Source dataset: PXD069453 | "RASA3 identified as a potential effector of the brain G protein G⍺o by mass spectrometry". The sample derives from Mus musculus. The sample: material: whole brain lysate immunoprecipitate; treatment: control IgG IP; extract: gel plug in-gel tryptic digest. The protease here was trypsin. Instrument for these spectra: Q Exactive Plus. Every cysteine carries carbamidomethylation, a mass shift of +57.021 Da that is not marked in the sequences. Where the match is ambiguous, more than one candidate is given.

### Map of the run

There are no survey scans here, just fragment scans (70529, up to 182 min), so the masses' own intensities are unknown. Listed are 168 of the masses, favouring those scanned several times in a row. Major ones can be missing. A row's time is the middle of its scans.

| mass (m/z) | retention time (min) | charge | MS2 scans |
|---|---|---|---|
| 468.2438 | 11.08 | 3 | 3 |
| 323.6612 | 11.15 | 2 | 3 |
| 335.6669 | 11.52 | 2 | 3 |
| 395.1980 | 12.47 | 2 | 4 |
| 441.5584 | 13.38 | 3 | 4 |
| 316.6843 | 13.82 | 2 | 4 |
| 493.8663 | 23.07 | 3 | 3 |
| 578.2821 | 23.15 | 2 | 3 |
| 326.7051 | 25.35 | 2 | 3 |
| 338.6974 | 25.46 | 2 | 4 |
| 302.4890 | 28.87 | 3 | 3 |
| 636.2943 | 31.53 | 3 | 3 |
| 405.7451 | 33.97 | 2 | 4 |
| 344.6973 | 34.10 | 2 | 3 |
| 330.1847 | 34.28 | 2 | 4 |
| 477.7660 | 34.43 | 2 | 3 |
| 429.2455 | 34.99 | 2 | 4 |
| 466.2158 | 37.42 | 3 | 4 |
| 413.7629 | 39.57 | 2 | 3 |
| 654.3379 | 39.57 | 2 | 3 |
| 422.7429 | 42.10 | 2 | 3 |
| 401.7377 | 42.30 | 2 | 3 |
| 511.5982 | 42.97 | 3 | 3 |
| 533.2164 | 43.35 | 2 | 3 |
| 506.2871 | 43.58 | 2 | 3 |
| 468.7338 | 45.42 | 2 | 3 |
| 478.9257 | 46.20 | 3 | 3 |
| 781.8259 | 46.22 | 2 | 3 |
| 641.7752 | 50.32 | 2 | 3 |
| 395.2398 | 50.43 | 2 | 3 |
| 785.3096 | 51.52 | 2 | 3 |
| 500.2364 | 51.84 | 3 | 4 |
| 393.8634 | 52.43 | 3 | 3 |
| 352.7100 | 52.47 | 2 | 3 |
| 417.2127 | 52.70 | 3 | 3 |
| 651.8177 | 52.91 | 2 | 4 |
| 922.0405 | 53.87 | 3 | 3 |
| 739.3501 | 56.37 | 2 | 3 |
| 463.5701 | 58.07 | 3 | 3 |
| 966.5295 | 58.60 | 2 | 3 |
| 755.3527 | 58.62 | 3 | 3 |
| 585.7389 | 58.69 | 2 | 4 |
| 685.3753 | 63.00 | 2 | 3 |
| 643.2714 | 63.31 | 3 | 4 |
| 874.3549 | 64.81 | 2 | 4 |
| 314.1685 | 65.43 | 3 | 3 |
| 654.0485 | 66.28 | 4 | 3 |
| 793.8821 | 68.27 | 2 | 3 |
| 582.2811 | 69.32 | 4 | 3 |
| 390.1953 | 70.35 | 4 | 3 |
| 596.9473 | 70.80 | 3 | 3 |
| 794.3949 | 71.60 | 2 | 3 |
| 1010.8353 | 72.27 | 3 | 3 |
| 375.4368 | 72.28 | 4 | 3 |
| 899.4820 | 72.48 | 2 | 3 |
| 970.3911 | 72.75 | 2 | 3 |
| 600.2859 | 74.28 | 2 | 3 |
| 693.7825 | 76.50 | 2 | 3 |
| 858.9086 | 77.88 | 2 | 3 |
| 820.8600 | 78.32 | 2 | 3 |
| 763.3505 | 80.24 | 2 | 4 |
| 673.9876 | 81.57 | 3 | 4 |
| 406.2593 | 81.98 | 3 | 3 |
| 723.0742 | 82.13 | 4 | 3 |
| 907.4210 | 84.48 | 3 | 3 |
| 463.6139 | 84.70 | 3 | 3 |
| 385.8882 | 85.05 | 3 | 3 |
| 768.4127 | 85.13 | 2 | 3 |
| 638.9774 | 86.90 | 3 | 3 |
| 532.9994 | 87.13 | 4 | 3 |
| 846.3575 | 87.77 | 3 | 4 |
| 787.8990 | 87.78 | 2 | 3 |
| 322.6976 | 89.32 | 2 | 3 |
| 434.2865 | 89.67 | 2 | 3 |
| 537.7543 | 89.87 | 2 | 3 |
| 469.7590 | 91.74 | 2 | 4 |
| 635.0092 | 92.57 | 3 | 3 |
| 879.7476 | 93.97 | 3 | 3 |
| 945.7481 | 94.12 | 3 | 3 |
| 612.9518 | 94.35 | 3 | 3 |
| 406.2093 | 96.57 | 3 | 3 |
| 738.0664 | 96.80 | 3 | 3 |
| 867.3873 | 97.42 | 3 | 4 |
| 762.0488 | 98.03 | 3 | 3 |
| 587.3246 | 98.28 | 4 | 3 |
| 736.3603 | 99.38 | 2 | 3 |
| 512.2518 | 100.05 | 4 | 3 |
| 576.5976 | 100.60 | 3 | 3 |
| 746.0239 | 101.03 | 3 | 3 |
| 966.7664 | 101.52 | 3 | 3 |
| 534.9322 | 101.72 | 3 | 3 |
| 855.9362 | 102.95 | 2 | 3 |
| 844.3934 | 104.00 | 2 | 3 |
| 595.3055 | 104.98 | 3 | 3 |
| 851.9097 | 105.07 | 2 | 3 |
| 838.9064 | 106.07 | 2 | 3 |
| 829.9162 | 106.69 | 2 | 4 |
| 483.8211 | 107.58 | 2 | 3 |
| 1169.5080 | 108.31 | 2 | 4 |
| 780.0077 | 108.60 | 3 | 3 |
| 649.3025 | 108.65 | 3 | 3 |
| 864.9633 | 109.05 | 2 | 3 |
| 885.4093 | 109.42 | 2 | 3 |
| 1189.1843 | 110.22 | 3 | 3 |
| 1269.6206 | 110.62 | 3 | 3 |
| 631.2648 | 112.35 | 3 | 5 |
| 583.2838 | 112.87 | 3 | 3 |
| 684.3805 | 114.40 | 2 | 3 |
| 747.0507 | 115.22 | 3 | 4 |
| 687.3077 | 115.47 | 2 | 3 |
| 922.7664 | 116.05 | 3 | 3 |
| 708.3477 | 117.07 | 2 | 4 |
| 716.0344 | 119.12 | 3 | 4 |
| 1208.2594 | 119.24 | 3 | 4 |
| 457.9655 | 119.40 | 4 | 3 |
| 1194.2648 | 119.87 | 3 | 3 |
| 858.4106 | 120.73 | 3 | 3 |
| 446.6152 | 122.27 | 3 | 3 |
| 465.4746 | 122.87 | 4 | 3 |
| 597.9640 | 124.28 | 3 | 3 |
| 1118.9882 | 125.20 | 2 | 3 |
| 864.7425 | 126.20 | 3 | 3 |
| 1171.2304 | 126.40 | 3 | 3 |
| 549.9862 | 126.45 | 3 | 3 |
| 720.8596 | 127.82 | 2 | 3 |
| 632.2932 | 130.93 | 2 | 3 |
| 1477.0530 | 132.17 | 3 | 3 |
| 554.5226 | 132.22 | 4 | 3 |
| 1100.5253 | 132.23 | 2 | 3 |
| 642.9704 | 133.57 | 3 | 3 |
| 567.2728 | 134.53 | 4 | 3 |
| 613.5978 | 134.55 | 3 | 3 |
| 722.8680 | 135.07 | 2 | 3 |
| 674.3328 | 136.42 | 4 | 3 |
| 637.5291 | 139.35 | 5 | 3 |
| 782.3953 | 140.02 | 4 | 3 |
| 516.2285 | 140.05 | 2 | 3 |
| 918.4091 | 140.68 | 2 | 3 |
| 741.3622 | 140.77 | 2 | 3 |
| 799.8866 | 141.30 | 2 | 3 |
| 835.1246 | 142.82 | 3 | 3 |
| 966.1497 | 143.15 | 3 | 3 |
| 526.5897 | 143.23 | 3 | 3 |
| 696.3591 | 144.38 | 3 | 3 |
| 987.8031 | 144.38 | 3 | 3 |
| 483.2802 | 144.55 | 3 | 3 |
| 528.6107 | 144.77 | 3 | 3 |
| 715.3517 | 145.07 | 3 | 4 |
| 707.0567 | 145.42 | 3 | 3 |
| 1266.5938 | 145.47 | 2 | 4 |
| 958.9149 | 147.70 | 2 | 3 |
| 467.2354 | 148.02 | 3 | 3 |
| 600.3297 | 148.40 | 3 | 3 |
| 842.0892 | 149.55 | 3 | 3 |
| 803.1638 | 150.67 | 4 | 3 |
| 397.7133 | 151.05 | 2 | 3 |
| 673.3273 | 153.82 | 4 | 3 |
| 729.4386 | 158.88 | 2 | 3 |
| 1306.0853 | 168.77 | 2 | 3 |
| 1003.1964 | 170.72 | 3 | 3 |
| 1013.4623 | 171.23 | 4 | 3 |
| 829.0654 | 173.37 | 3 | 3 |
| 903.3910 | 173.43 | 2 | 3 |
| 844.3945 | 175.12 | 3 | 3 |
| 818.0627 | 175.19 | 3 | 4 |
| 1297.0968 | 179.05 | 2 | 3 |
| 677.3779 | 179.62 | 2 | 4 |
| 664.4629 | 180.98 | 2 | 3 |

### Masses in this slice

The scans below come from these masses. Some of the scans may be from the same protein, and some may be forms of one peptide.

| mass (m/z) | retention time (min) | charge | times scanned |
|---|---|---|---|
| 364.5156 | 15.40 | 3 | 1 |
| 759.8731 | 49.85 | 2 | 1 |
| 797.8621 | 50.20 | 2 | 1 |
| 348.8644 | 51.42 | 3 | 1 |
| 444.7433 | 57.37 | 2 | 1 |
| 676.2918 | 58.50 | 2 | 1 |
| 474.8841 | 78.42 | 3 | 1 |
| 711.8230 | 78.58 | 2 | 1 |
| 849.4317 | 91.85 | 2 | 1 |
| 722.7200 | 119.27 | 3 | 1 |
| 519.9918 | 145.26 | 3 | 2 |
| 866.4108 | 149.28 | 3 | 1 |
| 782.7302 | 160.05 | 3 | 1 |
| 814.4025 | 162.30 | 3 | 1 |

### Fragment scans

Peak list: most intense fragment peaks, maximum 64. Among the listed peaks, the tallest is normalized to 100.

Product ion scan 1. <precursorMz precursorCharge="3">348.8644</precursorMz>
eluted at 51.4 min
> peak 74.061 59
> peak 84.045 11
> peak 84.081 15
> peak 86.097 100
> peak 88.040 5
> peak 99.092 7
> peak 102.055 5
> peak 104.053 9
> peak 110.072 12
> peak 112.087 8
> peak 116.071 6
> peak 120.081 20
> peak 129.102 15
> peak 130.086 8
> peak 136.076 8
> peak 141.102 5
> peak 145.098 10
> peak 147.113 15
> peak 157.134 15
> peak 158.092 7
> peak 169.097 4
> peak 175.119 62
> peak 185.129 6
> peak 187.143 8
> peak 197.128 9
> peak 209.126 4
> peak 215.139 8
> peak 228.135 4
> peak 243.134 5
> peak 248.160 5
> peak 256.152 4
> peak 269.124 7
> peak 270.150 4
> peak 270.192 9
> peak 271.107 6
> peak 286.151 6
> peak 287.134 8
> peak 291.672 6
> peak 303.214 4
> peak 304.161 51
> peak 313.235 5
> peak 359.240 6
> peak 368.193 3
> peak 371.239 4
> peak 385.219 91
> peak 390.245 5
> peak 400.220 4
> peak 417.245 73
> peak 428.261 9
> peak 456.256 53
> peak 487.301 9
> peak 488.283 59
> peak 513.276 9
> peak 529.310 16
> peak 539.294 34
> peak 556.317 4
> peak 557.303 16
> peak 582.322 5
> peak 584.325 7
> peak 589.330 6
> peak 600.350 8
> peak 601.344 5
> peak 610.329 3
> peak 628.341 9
Peak annotations: 175.12 is y1, 304.16 is y2, 417.25 is y3, 209.13 is y3^2+, 488.28 is y4, 589.33 is y5, 270.19 is b2, 385.22 is b3, 456.26 is b4, 557.30 is b5, 628.34 is b6, 158.09 is y1-17, 286.15 is y2-18, 287.13 is y2-17, 400.22 is y3-17, 368.19 is b3-17, 539.29 is b5-18, 270.15 is b5-18^2+, 610.33 is b6-18, 428.26 is a4, 529.31 is a5, 600.35 is a6, 157.13 is internal AL-28, 185.13 is internal AL, 215.14 is internal LE-28, 243.13 is internal LE, 74.06 is imm T, 84.05 is imm E-18, 86.10 is imm L/I, 88.04 is imm D, 102.06 is imm E, 112.09 is imm R-17
Hits:
- RLDATALER [confident]

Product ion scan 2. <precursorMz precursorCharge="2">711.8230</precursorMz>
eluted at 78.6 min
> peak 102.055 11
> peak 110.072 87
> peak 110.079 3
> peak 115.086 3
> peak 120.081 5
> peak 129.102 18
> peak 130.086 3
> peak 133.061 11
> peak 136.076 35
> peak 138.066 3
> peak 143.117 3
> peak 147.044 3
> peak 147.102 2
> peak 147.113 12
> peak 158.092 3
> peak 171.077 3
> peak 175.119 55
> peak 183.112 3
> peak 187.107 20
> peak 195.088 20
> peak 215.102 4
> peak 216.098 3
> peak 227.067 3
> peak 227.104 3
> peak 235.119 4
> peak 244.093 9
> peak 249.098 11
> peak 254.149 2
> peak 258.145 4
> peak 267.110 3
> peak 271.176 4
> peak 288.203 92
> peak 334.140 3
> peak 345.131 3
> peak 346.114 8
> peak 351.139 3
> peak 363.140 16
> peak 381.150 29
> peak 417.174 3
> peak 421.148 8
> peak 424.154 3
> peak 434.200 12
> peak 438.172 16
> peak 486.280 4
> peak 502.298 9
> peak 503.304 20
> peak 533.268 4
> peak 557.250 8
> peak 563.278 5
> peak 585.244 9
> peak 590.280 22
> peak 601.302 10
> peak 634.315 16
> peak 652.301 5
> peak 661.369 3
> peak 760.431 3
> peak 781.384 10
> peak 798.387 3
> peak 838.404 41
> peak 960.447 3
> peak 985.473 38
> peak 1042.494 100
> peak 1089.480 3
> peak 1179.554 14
Peak annotations: 175.12 is y1, 434.20 is y4, 533.27 is y5, 634.32 is y6, 781.38 is y7, 838.40 is y8, 985.47 is y9, 1042.49 is y10, 1179.55 is y11, 590.28 is y11^2+, 244.09 is b2, 381.15 is b3, 438.17 is b4, 585.24 is b5, 158.09 is y1-17, 417.17 is y4-17, 227.07 is b2-17, 363.14 is b3-18, 421.15 is b4-17, 216.10 is a2, 557.25 is a5, 187.11 is internal VS, 195.09 is internal HG, 110.07 is imm H, 120.08 is imm F
Hits:
- DQHGFGFTVSGDR [confident]

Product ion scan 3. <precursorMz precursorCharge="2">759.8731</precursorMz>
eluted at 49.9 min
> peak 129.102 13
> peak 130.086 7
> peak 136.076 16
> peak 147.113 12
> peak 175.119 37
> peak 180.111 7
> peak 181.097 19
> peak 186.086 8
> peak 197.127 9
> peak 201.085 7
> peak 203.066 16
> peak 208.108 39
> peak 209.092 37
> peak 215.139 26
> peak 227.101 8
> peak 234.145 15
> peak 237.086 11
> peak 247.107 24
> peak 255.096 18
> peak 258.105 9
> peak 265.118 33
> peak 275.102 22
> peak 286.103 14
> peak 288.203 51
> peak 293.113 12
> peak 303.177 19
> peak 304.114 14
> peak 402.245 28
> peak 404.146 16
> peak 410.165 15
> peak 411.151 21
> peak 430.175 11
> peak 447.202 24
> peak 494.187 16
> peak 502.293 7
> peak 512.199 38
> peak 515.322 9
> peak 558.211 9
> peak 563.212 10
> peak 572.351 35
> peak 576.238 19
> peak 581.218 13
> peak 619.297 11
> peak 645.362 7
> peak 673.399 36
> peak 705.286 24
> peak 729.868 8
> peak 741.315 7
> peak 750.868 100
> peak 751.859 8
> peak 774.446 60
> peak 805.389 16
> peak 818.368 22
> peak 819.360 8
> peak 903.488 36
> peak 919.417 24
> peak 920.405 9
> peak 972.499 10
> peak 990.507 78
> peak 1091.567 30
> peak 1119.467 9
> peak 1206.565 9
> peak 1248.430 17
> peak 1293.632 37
Peak annotations: 175.12 is y1, 303.18 is y2, 402.25 is y3, 572.35 is y5, 673.40 is y6, 774.45 is y7, 903.49 is y8, 1091.57 is y10, 1293.63 is y12, 208.11 is b2-18, 209.09 is b2-17, 410.17 is b4-18, 411.15 is b4-17, 512.20 is b5-17, 750.87 is precursor-18^2+, 203.07 is internal SD, 286.10 is internal SDT-18, 304.11 is internal SDT
Hits:
- QPSDTSETTGLVQR [confident]

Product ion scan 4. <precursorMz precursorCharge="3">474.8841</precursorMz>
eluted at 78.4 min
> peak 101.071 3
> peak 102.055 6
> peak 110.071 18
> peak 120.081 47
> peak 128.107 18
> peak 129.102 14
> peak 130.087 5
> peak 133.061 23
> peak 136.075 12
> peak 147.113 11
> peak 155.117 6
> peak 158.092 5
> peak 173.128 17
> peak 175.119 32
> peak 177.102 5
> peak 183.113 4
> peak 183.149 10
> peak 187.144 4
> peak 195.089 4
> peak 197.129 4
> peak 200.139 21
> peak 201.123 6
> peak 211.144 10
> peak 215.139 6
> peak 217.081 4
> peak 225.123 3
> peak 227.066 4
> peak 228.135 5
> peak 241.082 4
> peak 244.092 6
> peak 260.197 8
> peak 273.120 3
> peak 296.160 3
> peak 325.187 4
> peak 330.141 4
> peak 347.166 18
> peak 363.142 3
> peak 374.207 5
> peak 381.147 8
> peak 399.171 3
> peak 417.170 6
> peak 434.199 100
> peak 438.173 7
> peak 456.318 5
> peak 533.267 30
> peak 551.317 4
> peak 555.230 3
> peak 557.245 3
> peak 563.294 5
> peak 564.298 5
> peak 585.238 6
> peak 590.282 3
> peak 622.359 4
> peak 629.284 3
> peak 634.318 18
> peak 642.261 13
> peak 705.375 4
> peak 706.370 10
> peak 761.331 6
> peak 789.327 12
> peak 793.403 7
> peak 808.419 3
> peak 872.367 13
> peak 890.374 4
Same neutral mass as scan 2, at another charge and at about the same time. Recurring here: that scan's b3, b4, b5, y1, y4, y5, y6 and y11^2+.
Peak annotations: 175.12 is y1, 347.17 is y3, 434.20 is y4, 533.27 is y5, 634.32 is y6, 590.28 is y11^2+, 244.09 is b2, 381.15 is b3, 438.17 is b4, 585.24 is b5, 642.26 is b6, 789.33 is b7, 890.37 is b8, 158.09 is y1-17, 273.12 is y2-17, 330.14 is y3-17, 417.17 is y4-17, 227.07 is b2-17, 363.14 is b3-18, 872.37 is b8-18, 557.25 is a5, 761.33 is a7, 173.13 is internal TV-28, 183.11 is internal TV-18, 195.09 is internal HG, 201.12 is internal TV, 101.07 is imm Q, 110.07 is imm H, 120.08 is imm F
Hits:
- DQHGFGFTVSGDR [confident]

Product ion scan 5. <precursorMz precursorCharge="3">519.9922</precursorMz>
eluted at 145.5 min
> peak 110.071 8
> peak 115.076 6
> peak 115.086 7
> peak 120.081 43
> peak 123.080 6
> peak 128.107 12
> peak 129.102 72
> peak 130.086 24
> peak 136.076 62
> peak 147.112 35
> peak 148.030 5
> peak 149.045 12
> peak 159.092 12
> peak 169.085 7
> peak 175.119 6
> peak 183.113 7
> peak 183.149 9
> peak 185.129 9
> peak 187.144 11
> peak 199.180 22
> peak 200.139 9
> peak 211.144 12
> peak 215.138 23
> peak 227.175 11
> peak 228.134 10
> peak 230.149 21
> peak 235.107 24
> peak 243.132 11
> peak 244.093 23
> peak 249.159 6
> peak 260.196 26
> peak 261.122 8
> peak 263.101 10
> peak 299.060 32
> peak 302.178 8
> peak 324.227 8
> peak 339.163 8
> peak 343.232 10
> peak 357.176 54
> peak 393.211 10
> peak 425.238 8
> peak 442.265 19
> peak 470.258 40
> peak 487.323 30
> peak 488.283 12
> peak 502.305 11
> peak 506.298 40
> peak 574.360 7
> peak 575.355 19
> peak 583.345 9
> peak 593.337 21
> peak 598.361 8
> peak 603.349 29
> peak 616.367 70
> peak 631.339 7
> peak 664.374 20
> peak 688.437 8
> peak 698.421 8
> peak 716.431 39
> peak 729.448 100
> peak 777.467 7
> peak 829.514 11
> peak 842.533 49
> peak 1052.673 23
Peak annotations: 147.11 is y1, 260.20 is y2, 187.14 is y3^2+, 487.32 is y4, 616.37 is y5, 729.45 is y6, 842.53 is y7, 1052.67 is y9, 215.14 is b2, 343.23 is b3, 506.30 is b4, 603.35 is b5, 302.18 is b5^2+, 716.43 is b6, 829.51 is b7, 129.10 is y1-18, 130.09 is y1-17, 598.36 is y5-18, 488.28 is b4-18, 698.42 is b6-18, 575.36 is a5, 688.44 is a6, 183.15 is internal PL-28, 199.18 is internal LL-28, 200.14 is internal NI-28, 211.14 is internal PL, 227.18 is internal LL, 228.13 is internal NI, 230.15 is internal TK, 243.13 is internal LE, 244.09 is internal EN, 261.12 is internal YP, 324.23 is internal PLL, 339.16 is internal LEN-18, 357.18 is internal LEN, 393.21 is internal TKY, 470.26 is internal LLEN, 502.31 is internal KYPL, 136.08 is imm Y
Hits:
- LTKYPLLLENIIK [confident]

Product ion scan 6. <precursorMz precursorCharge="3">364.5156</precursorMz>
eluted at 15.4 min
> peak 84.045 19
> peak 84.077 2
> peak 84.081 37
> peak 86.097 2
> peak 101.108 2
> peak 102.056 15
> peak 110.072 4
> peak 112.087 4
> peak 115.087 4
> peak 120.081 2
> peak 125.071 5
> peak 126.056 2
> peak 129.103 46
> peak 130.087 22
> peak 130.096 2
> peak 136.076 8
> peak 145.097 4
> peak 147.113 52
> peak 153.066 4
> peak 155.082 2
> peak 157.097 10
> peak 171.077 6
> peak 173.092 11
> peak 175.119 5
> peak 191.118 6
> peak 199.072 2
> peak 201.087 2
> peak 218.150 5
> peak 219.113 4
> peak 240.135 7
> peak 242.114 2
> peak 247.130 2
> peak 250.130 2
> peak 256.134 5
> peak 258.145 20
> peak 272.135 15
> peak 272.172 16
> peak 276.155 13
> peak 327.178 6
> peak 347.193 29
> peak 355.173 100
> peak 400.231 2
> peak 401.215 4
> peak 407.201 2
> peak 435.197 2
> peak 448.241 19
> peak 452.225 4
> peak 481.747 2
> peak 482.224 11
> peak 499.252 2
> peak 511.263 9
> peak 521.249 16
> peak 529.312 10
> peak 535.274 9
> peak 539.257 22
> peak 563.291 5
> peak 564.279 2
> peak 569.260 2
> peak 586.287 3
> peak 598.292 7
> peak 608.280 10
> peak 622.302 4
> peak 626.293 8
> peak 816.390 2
Peak annotations: 147.11 is y1, 276.16 is y2, 347.19 is y3, 448.24 is y4, 535.27 is y5, 622.30 is y6, 481.75 is y9^2+, 816.39 is b8, 129.10 is y1-18, 130.09 is y1-17, 258.15 is y2-18, 199.07 is b2-18, 355.17 is b3-18, 452.23 is b4-18, 539.26 is b5-18, 626.29 is b6-18, 102.06 is a1, 145.10 is internal TA-28, 155.08 is internal TA-18, 173.09 is internal TA, 201.09 is internal AE, 84.05 is imm E-18, 84.08 is imm K-17, 101.11 is imm K, 112.09 is imm R-17
Hits:
- ESRPSSTAEK [confident]

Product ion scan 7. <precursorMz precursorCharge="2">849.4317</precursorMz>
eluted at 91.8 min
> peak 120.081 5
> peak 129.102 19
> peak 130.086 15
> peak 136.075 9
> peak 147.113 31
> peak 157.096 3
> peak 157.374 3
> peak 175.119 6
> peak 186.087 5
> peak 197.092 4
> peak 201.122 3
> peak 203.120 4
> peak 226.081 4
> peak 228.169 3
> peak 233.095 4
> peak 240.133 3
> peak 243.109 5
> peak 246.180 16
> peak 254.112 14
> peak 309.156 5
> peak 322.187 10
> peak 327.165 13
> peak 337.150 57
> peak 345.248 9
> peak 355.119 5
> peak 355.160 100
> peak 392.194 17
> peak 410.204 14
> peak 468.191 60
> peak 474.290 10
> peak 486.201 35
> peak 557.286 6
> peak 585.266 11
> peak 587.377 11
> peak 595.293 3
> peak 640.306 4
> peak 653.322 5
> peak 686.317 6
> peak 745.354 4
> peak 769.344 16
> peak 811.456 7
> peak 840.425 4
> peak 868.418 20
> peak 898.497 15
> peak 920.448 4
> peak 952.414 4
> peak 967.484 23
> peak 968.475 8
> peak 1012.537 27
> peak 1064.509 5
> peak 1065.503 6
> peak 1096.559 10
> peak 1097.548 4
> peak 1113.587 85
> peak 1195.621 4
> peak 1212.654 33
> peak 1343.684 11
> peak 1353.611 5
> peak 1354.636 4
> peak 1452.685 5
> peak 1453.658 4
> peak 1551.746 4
Peak annotations: 147.11 is y1, 246.18 is y2, 345.25 is y3, 474.29 is y4, 587.38 is y5, 811.46 is y7, 898.50 is y8, 1012.54 is y9, 1113.59 is y10, 1212.65 is y11, 1343.68 is y12, 197.09 is b2, 254.11 is b3, 355.16 is b4, 486.20 is b5, 585.27 is b6, 686.32 is b7, 1353.61 is b13, 1452.69 is b14, 1551.75 is b15, 129.10 is y1-18, 130.09 is y1-17, 228.17 is y2-18, 1096.56 is y10-17, 1195.62 is y11-17, 337.15 is b4-18, 468.19 is b5-18, 327.17 is a4, 840.43 is precursor-18^2+, 201.12 is internal VT, 233.10 is internal TM
Hits:
- VN[-17.0265]GTMVTNSSHLEVVK [leaning]

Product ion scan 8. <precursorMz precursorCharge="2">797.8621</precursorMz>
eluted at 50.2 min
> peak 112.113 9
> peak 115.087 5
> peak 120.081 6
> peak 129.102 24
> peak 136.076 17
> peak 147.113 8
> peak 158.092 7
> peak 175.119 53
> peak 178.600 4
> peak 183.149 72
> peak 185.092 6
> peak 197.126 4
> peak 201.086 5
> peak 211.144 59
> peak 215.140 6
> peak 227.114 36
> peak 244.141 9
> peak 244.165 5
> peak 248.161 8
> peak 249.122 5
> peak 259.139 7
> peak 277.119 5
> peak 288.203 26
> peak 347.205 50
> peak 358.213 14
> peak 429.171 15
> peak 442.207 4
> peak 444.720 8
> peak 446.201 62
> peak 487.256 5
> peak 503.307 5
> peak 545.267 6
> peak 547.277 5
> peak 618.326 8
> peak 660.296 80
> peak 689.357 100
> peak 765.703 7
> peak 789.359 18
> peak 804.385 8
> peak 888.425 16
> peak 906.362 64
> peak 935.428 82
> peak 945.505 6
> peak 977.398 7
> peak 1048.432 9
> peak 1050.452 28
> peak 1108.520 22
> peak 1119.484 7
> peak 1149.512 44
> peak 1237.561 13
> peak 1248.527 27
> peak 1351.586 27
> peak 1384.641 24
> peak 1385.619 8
Peak annotations: 175.12 is y1, 347.21 is y3, 547.28 is y5, 618.33 is y6, 689.36 is y7, 804.39 is y8, 935.43 is y9, 1050.45 is y10, 1149.51 is y11, 1351.59 is y13, 244.14 is b2, 446.20 is b4, 545.27 is b5, 660.30 is b6, 906.36 is b8, 977.40 is b9, 1048.43 is b10, 1119.48 is b11, 1248.53 is b12, 158.09 is y1-17, 259.14 is y2-17, 227.11 is b2-17, 429.17 is b4-17, 789.36 is precursor-17^2+, 201.09 is internal AE
Hits:
- SRSDVDMDAAAEATR [confident]

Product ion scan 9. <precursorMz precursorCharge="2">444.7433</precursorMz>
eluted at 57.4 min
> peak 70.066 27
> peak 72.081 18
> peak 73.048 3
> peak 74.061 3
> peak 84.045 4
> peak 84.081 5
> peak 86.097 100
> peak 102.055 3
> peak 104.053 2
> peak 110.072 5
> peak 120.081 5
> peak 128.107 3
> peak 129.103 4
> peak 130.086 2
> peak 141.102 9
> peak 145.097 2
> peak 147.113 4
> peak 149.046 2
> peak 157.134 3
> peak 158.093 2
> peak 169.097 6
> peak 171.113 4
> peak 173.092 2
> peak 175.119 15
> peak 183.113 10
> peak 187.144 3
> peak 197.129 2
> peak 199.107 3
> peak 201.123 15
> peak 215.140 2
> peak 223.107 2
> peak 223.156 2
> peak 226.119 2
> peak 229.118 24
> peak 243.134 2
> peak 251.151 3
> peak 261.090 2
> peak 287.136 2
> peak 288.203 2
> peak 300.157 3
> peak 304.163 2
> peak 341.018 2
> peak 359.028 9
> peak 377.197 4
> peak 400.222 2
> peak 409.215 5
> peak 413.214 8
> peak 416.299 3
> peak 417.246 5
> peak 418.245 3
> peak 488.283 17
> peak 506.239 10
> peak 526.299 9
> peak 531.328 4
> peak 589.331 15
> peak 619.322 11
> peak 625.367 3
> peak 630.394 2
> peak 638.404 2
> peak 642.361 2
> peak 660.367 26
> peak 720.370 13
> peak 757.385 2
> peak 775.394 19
Compared with scan 1, this peptide measures about 156.10 Da lighter. The peaks in common include scan 1's y1, y2, y3, y4 and y5. Moved by the same mass: that scan's b3 to 229.12 (b2 here), b4 to 300.16 (b3 here).
Peak annotations: 175.12 is y1, 304.16 is y2, 417.25 is y3, 488.28 is y4, 589.33 is y5, 660.37 is y6, 775.39 is y7, 229.12 is b2, 300.16 is b3, 158.09 is y1-17, 287.14 is y2-17, 400.22 is y3-17, 642.36 is y6-18, 757.39 is y7-18, 201.12 is a2, 145.10 is internal AT-28, 173.09 is internal AT, 215.14 is internal LE-28, 243.13 is internal LE, 74.06 is imm T, 84.05 is imm E-18, 86.10 is imm L/I, 102.06 is imm E
Hits:
- LDATALER [confident]

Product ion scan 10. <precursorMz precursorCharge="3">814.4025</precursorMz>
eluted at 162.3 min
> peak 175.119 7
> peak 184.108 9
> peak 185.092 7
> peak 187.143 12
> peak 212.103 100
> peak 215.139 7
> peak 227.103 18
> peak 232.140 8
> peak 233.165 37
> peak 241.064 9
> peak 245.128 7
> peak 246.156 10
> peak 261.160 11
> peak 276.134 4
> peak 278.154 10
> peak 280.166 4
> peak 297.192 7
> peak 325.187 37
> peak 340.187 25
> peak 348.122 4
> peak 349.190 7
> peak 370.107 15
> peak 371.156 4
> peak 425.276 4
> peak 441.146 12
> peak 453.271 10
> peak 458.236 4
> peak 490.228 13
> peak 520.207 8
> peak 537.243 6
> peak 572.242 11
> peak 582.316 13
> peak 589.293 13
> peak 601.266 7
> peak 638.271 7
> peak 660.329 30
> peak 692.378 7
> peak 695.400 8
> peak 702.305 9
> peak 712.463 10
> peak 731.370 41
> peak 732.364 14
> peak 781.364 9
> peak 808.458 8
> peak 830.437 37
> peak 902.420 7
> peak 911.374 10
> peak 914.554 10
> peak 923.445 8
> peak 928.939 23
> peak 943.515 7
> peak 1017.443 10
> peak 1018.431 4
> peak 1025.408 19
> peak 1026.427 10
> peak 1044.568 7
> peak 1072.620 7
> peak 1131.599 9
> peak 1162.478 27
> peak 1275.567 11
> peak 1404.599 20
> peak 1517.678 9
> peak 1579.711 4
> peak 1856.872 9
Peak annotations: 278.15 is y2, 349.19 is y3, 638.27 is y5, 911.37 is y7, 1025.41 is y8, 1162.48 is y9, 1275.57 is y10, 1404.60 is y11, 1517.68 is y12, 1856.87 is y15, 928.94 is y15^2+, 261.16 is b2, 233.17 is a2, 325.19 is internal PNL, 340.19 is internal LPE, 453.27 is internal LPEL, 582.32 is internal PELIE, 695.40 is internal PELIEI
Hits:
- LFPNLPELIEIHNSWCEAMK [confident]

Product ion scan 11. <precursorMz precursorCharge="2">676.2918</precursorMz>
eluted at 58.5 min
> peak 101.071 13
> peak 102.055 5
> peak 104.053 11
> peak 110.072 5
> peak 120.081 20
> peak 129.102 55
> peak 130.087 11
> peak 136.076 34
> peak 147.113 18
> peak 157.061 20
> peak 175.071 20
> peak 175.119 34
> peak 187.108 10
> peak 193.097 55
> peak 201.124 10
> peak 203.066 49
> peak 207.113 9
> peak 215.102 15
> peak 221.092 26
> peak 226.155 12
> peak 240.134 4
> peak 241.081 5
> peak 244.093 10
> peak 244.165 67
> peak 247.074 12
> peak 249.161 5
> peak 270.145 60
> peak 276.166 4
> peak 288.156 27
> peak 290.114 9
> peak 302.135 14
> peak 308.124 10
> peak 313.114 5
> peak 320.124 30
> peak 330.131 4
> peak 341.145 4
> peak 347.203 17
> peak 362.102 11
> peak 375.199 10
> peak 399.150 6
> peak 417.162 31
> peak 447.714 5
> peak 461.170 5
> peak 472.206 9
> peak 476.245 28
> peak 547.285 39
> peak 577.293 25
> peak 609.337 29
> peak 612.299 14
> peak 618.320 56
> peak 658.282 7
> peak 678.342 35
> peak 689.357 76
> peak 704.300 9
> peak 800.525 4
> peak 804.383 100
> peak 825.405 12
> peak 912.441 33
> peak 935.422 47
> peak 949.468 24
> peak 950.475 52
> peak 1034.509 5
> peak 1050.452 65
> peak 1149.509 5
Against scan 8, this peptide measures about 243.14 Da lighter. The peaks in common include that scan's y3, y5, y6, y7, y8, y9, y10 and y11. Moved by the same mass: scan 8's b4 to 203.07 (b2 here), b5 to 302.14 (b3 here), b6 to 417.16 (b4 here).
Peak annotations: 175.12 is y1, 276.17 is y2, 347.20 is y3, 476.25 is y4, 547.29 is y5, 618.32 is y6, 689.36 is y7, 804.38 is y8, 935.42 is y9, 1050.45 is y10, 1149.51 is y11, 203.07 is b2, 302.14 is b3, 417.16 is b4, 399.15 is b4-18, 175.07 is a2, 187.11 is internal DV-28, 215.10 is internal DV, 247.07 is internal DM, 330.13 is internal DVD, 362.10 is internal DMD, 461.17 is internal DVDM, 102.06 is imm E, 104.05 is imm M
Hits:
- SDVDMDAAAEATR [confident]

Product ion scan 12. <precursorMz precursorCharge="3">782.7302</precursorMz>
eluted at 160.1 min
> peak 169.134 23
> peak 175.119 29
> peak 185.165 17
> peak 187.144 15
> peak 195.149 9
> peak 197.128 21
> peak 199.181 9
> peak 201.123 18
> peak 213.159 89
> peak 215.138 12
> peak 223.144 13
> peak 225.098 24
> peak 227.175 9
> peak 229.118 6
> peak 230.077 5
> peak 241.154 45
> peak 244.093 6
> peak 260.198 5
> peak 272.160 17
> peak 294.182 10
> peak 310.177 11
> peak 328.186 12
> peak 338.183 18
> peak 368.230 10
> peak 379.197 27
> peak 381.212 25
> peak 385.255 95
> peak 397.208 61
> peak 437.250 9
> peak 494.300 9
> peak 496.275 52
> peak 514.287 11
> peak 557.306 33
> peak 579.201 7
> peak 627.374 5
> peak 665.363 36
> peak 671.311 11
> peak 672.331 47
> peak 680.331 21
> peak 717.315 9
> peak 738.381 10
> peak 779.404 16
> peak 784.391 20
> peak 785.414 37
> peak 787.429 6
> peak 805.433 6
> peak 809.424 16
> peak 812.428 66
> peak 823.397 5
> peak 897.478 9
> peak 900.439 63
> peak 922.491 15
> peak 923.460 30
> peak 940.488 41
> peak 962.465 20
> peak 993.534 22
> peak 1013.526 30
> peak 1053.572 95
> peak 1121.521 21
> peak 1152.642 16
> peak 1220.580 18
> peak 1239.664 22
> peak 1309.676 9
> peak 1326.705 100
Peak annotations: 175.12 is y1, 385.26 is y3, 557.31 is y5, 672.33 is y6, 785.41 is y7, 900.44 is y8, 1013.53 is y9, 215.14 is b2, 272.16 is b3, 805.43 is b8, 1220.58 is b12, 368.23 is y3-17, 197.13 is b2-18, 787.43 is b8-18, 187.14 is a2
Hits:
- TLGLGSLYGENDLLDLDGDPLR [confident]

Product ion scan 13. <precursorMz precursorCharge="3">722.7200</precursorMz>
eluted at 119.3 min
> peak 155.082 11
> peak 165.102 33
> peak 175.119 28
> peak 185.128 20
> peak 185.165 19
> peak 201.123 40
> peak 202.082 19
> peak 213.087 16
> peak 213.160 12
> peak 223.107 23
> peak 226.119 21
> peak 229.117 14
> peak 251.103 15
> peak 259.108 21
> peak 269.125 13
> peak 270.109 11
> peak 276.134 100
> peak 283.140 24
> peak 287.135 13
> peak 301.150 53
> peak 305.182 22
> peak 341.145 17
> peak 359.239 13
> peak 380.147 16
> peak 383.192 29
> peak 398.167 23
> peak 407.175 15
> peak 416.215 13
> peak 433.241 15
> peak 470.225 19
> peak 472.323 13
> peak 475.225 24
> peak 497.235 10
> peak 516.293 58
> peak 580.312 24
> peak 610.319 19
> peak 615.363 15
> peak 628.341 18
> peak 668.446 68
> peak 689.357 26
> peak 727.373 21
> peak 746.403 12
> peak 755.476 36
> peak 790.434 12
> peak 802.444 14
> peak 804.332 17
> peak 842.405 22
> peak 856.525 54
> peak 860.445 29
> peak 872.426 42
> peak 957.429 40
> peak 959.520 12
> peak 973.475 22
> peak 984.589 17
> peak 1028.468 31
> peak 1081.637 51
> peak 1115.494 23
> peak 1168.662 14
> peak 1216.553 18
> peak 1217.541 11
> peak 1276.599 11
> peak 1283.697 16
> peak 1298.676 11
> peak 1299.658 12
Peak annotations: 175.12 is y1, 359.24 is y3, 472.32 is y4, 668.45 is y6, 755.48 is y7, 856.53 is y8, 984.59 is y9, 1081.64 is y10, 1168.66 is y11, 1283.70 is y12, 202.08 is b2, 301.15 is b3, 283.14 is b3-18, 270.11 is internal DPG, 383.19 is internal DPGL, 470.23 is internal PGLDS, 610.32 is internal PQTSPV
Hits:
- NSVLSDPGLDSPQTSPVILAR [confident]

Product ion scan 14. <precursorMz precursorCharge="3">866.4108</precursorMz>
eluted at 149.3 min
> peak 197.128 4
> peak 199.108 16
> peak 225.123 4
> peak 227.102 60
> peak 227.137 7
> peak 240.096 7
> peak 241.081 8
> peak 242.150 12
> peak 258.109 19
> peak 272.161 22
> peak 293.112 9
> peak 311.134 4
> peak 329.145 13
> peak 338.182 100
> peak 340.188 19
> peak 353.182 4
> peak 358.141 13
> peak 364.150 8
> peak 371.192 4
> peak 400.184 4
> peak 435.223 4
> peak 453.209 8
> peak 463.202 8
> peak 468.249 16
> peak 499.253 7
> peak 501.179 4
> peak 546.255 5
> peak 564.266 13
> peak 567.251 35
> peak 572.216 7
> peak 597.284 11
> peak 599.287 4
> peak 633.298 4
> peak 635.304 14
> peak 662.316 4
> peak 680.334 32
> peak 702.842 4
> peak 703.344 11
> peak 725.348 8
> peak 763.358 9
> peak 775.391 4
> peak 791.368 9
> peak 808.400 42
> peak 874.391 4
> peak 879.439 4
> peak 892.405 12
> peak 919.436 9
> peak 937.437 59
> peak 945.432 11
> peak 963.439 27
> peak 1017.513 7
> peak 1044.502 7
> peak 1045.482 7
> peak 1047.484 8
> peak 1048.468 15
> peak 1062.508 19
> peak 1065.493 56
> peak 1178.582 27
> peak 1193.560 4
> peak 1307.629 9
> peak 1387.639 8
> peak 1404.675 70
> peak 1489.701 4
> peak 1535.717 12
Peak annotations: 338.18 is y2, 453.21 is y3, 567.25 is y4, 680.33 is y5, 808.40 is y6, 937.44 is y7, 1065.49 is y8, 1178.58 is y9, 1307.63 is y10, 1404.68 is y11, 702.84 is y11^2+, 1535.72 is y12, 272.16 is b3, 435.22 is b4, 564.27 is b5, 635.30 is b6, 763.36 is b7, 892.41 is b8, 963.44 is b9, 1062.51 is b10, 1193.56 is b11, 791.37 is y6-17, 919.44 is y7-18, 1047.48 is y8-18, 1048.47 is y8-17, 1387.64 is y11-17, 546.26 is b5-18, 874.39 is b8-18, 945.43 is b9-18, 1044.50 is b10-18, 1045.48 is b10-17, 199.11 is internal PE-28, 227.10 is internal PE, 240.10 is internal QE-18, 242.15 is internal IQ, 258.11 is internal QE, 293.11 is internal YE, 311.13 is internal EAQ-18, 329.15 is internal EAQ, 340.19 is internal PEI, 353.18 is internal EIQ-18, 358.14 is internal MPE, 364.15 is internal YEA, 371.19 is internal EIQ, 400.18 is internal AQEA, 499.25 is internal IQEQ, 597.28 is internal PEIQE, 725.35 is internal PEIQEQ
Hits:
- SALYEAQEAVMPEIQEQINDYR [confident]

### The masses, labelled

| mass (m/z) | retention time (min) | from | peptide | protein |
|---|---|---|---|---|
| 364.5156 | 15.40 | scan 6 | ESRPSSTAEK | Arhgef11 |
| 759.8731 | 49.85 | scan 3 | QPSDTSETTGLVQR | Arhgef11 |
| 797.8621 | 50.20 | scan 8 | SRSDVDMDAAAEATR | Arhgef11 |
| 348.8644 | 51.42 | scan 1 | RLDATALER | Arhgef11 |
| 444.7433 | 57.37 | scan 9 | LDATALER | Arhgef11 |
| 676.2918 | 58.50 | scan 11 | SDVDMDAAAEATR | Arhgef11 |
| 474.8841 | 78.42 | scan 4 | DQHGFGFTVSGDR | Arhgef11 |
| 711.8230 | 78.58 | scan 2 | DQHGFGFTVSGDR | Arhgef11 |
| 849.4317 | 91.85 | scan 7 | VN[-17.0265]GTMVTNSSHLEVVK (uncertain) | Arhgef11, if the peptide is right |
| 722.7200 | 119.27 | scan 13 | NSVLSDPGLDSPQTSPVILAR | Arhgef11 |
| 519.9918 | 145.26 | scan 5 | LTKYPLLLENIIK | Arhgef11 |
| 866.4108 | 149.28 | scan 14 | SALYEAQEAVMPEIQEQINDYR | Arhgef11 |
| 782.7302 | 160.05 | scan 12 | TLGLGSLYGENDLLDLDGDPLR | Arhgef11 |
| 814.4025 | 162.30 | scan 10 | LFPNLPELIEIHNSWCEAMK | Arhgef11 |

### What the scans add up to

- Scans 1, 2, 3, 4, 5, 6, 8, 9, 10, 11, 12, 13 and 14: 12 peptides of Rho guanine nucleotide exchange factor 11 (Arhgef11, Q68FM7). These scans cover residues 33-46, 53-65, 281-301, 439-460, 464-485, 529-538, 663-677, 808-827, 912-924 and 969-977 of its 1552 residues. Scan 7 may belong here too.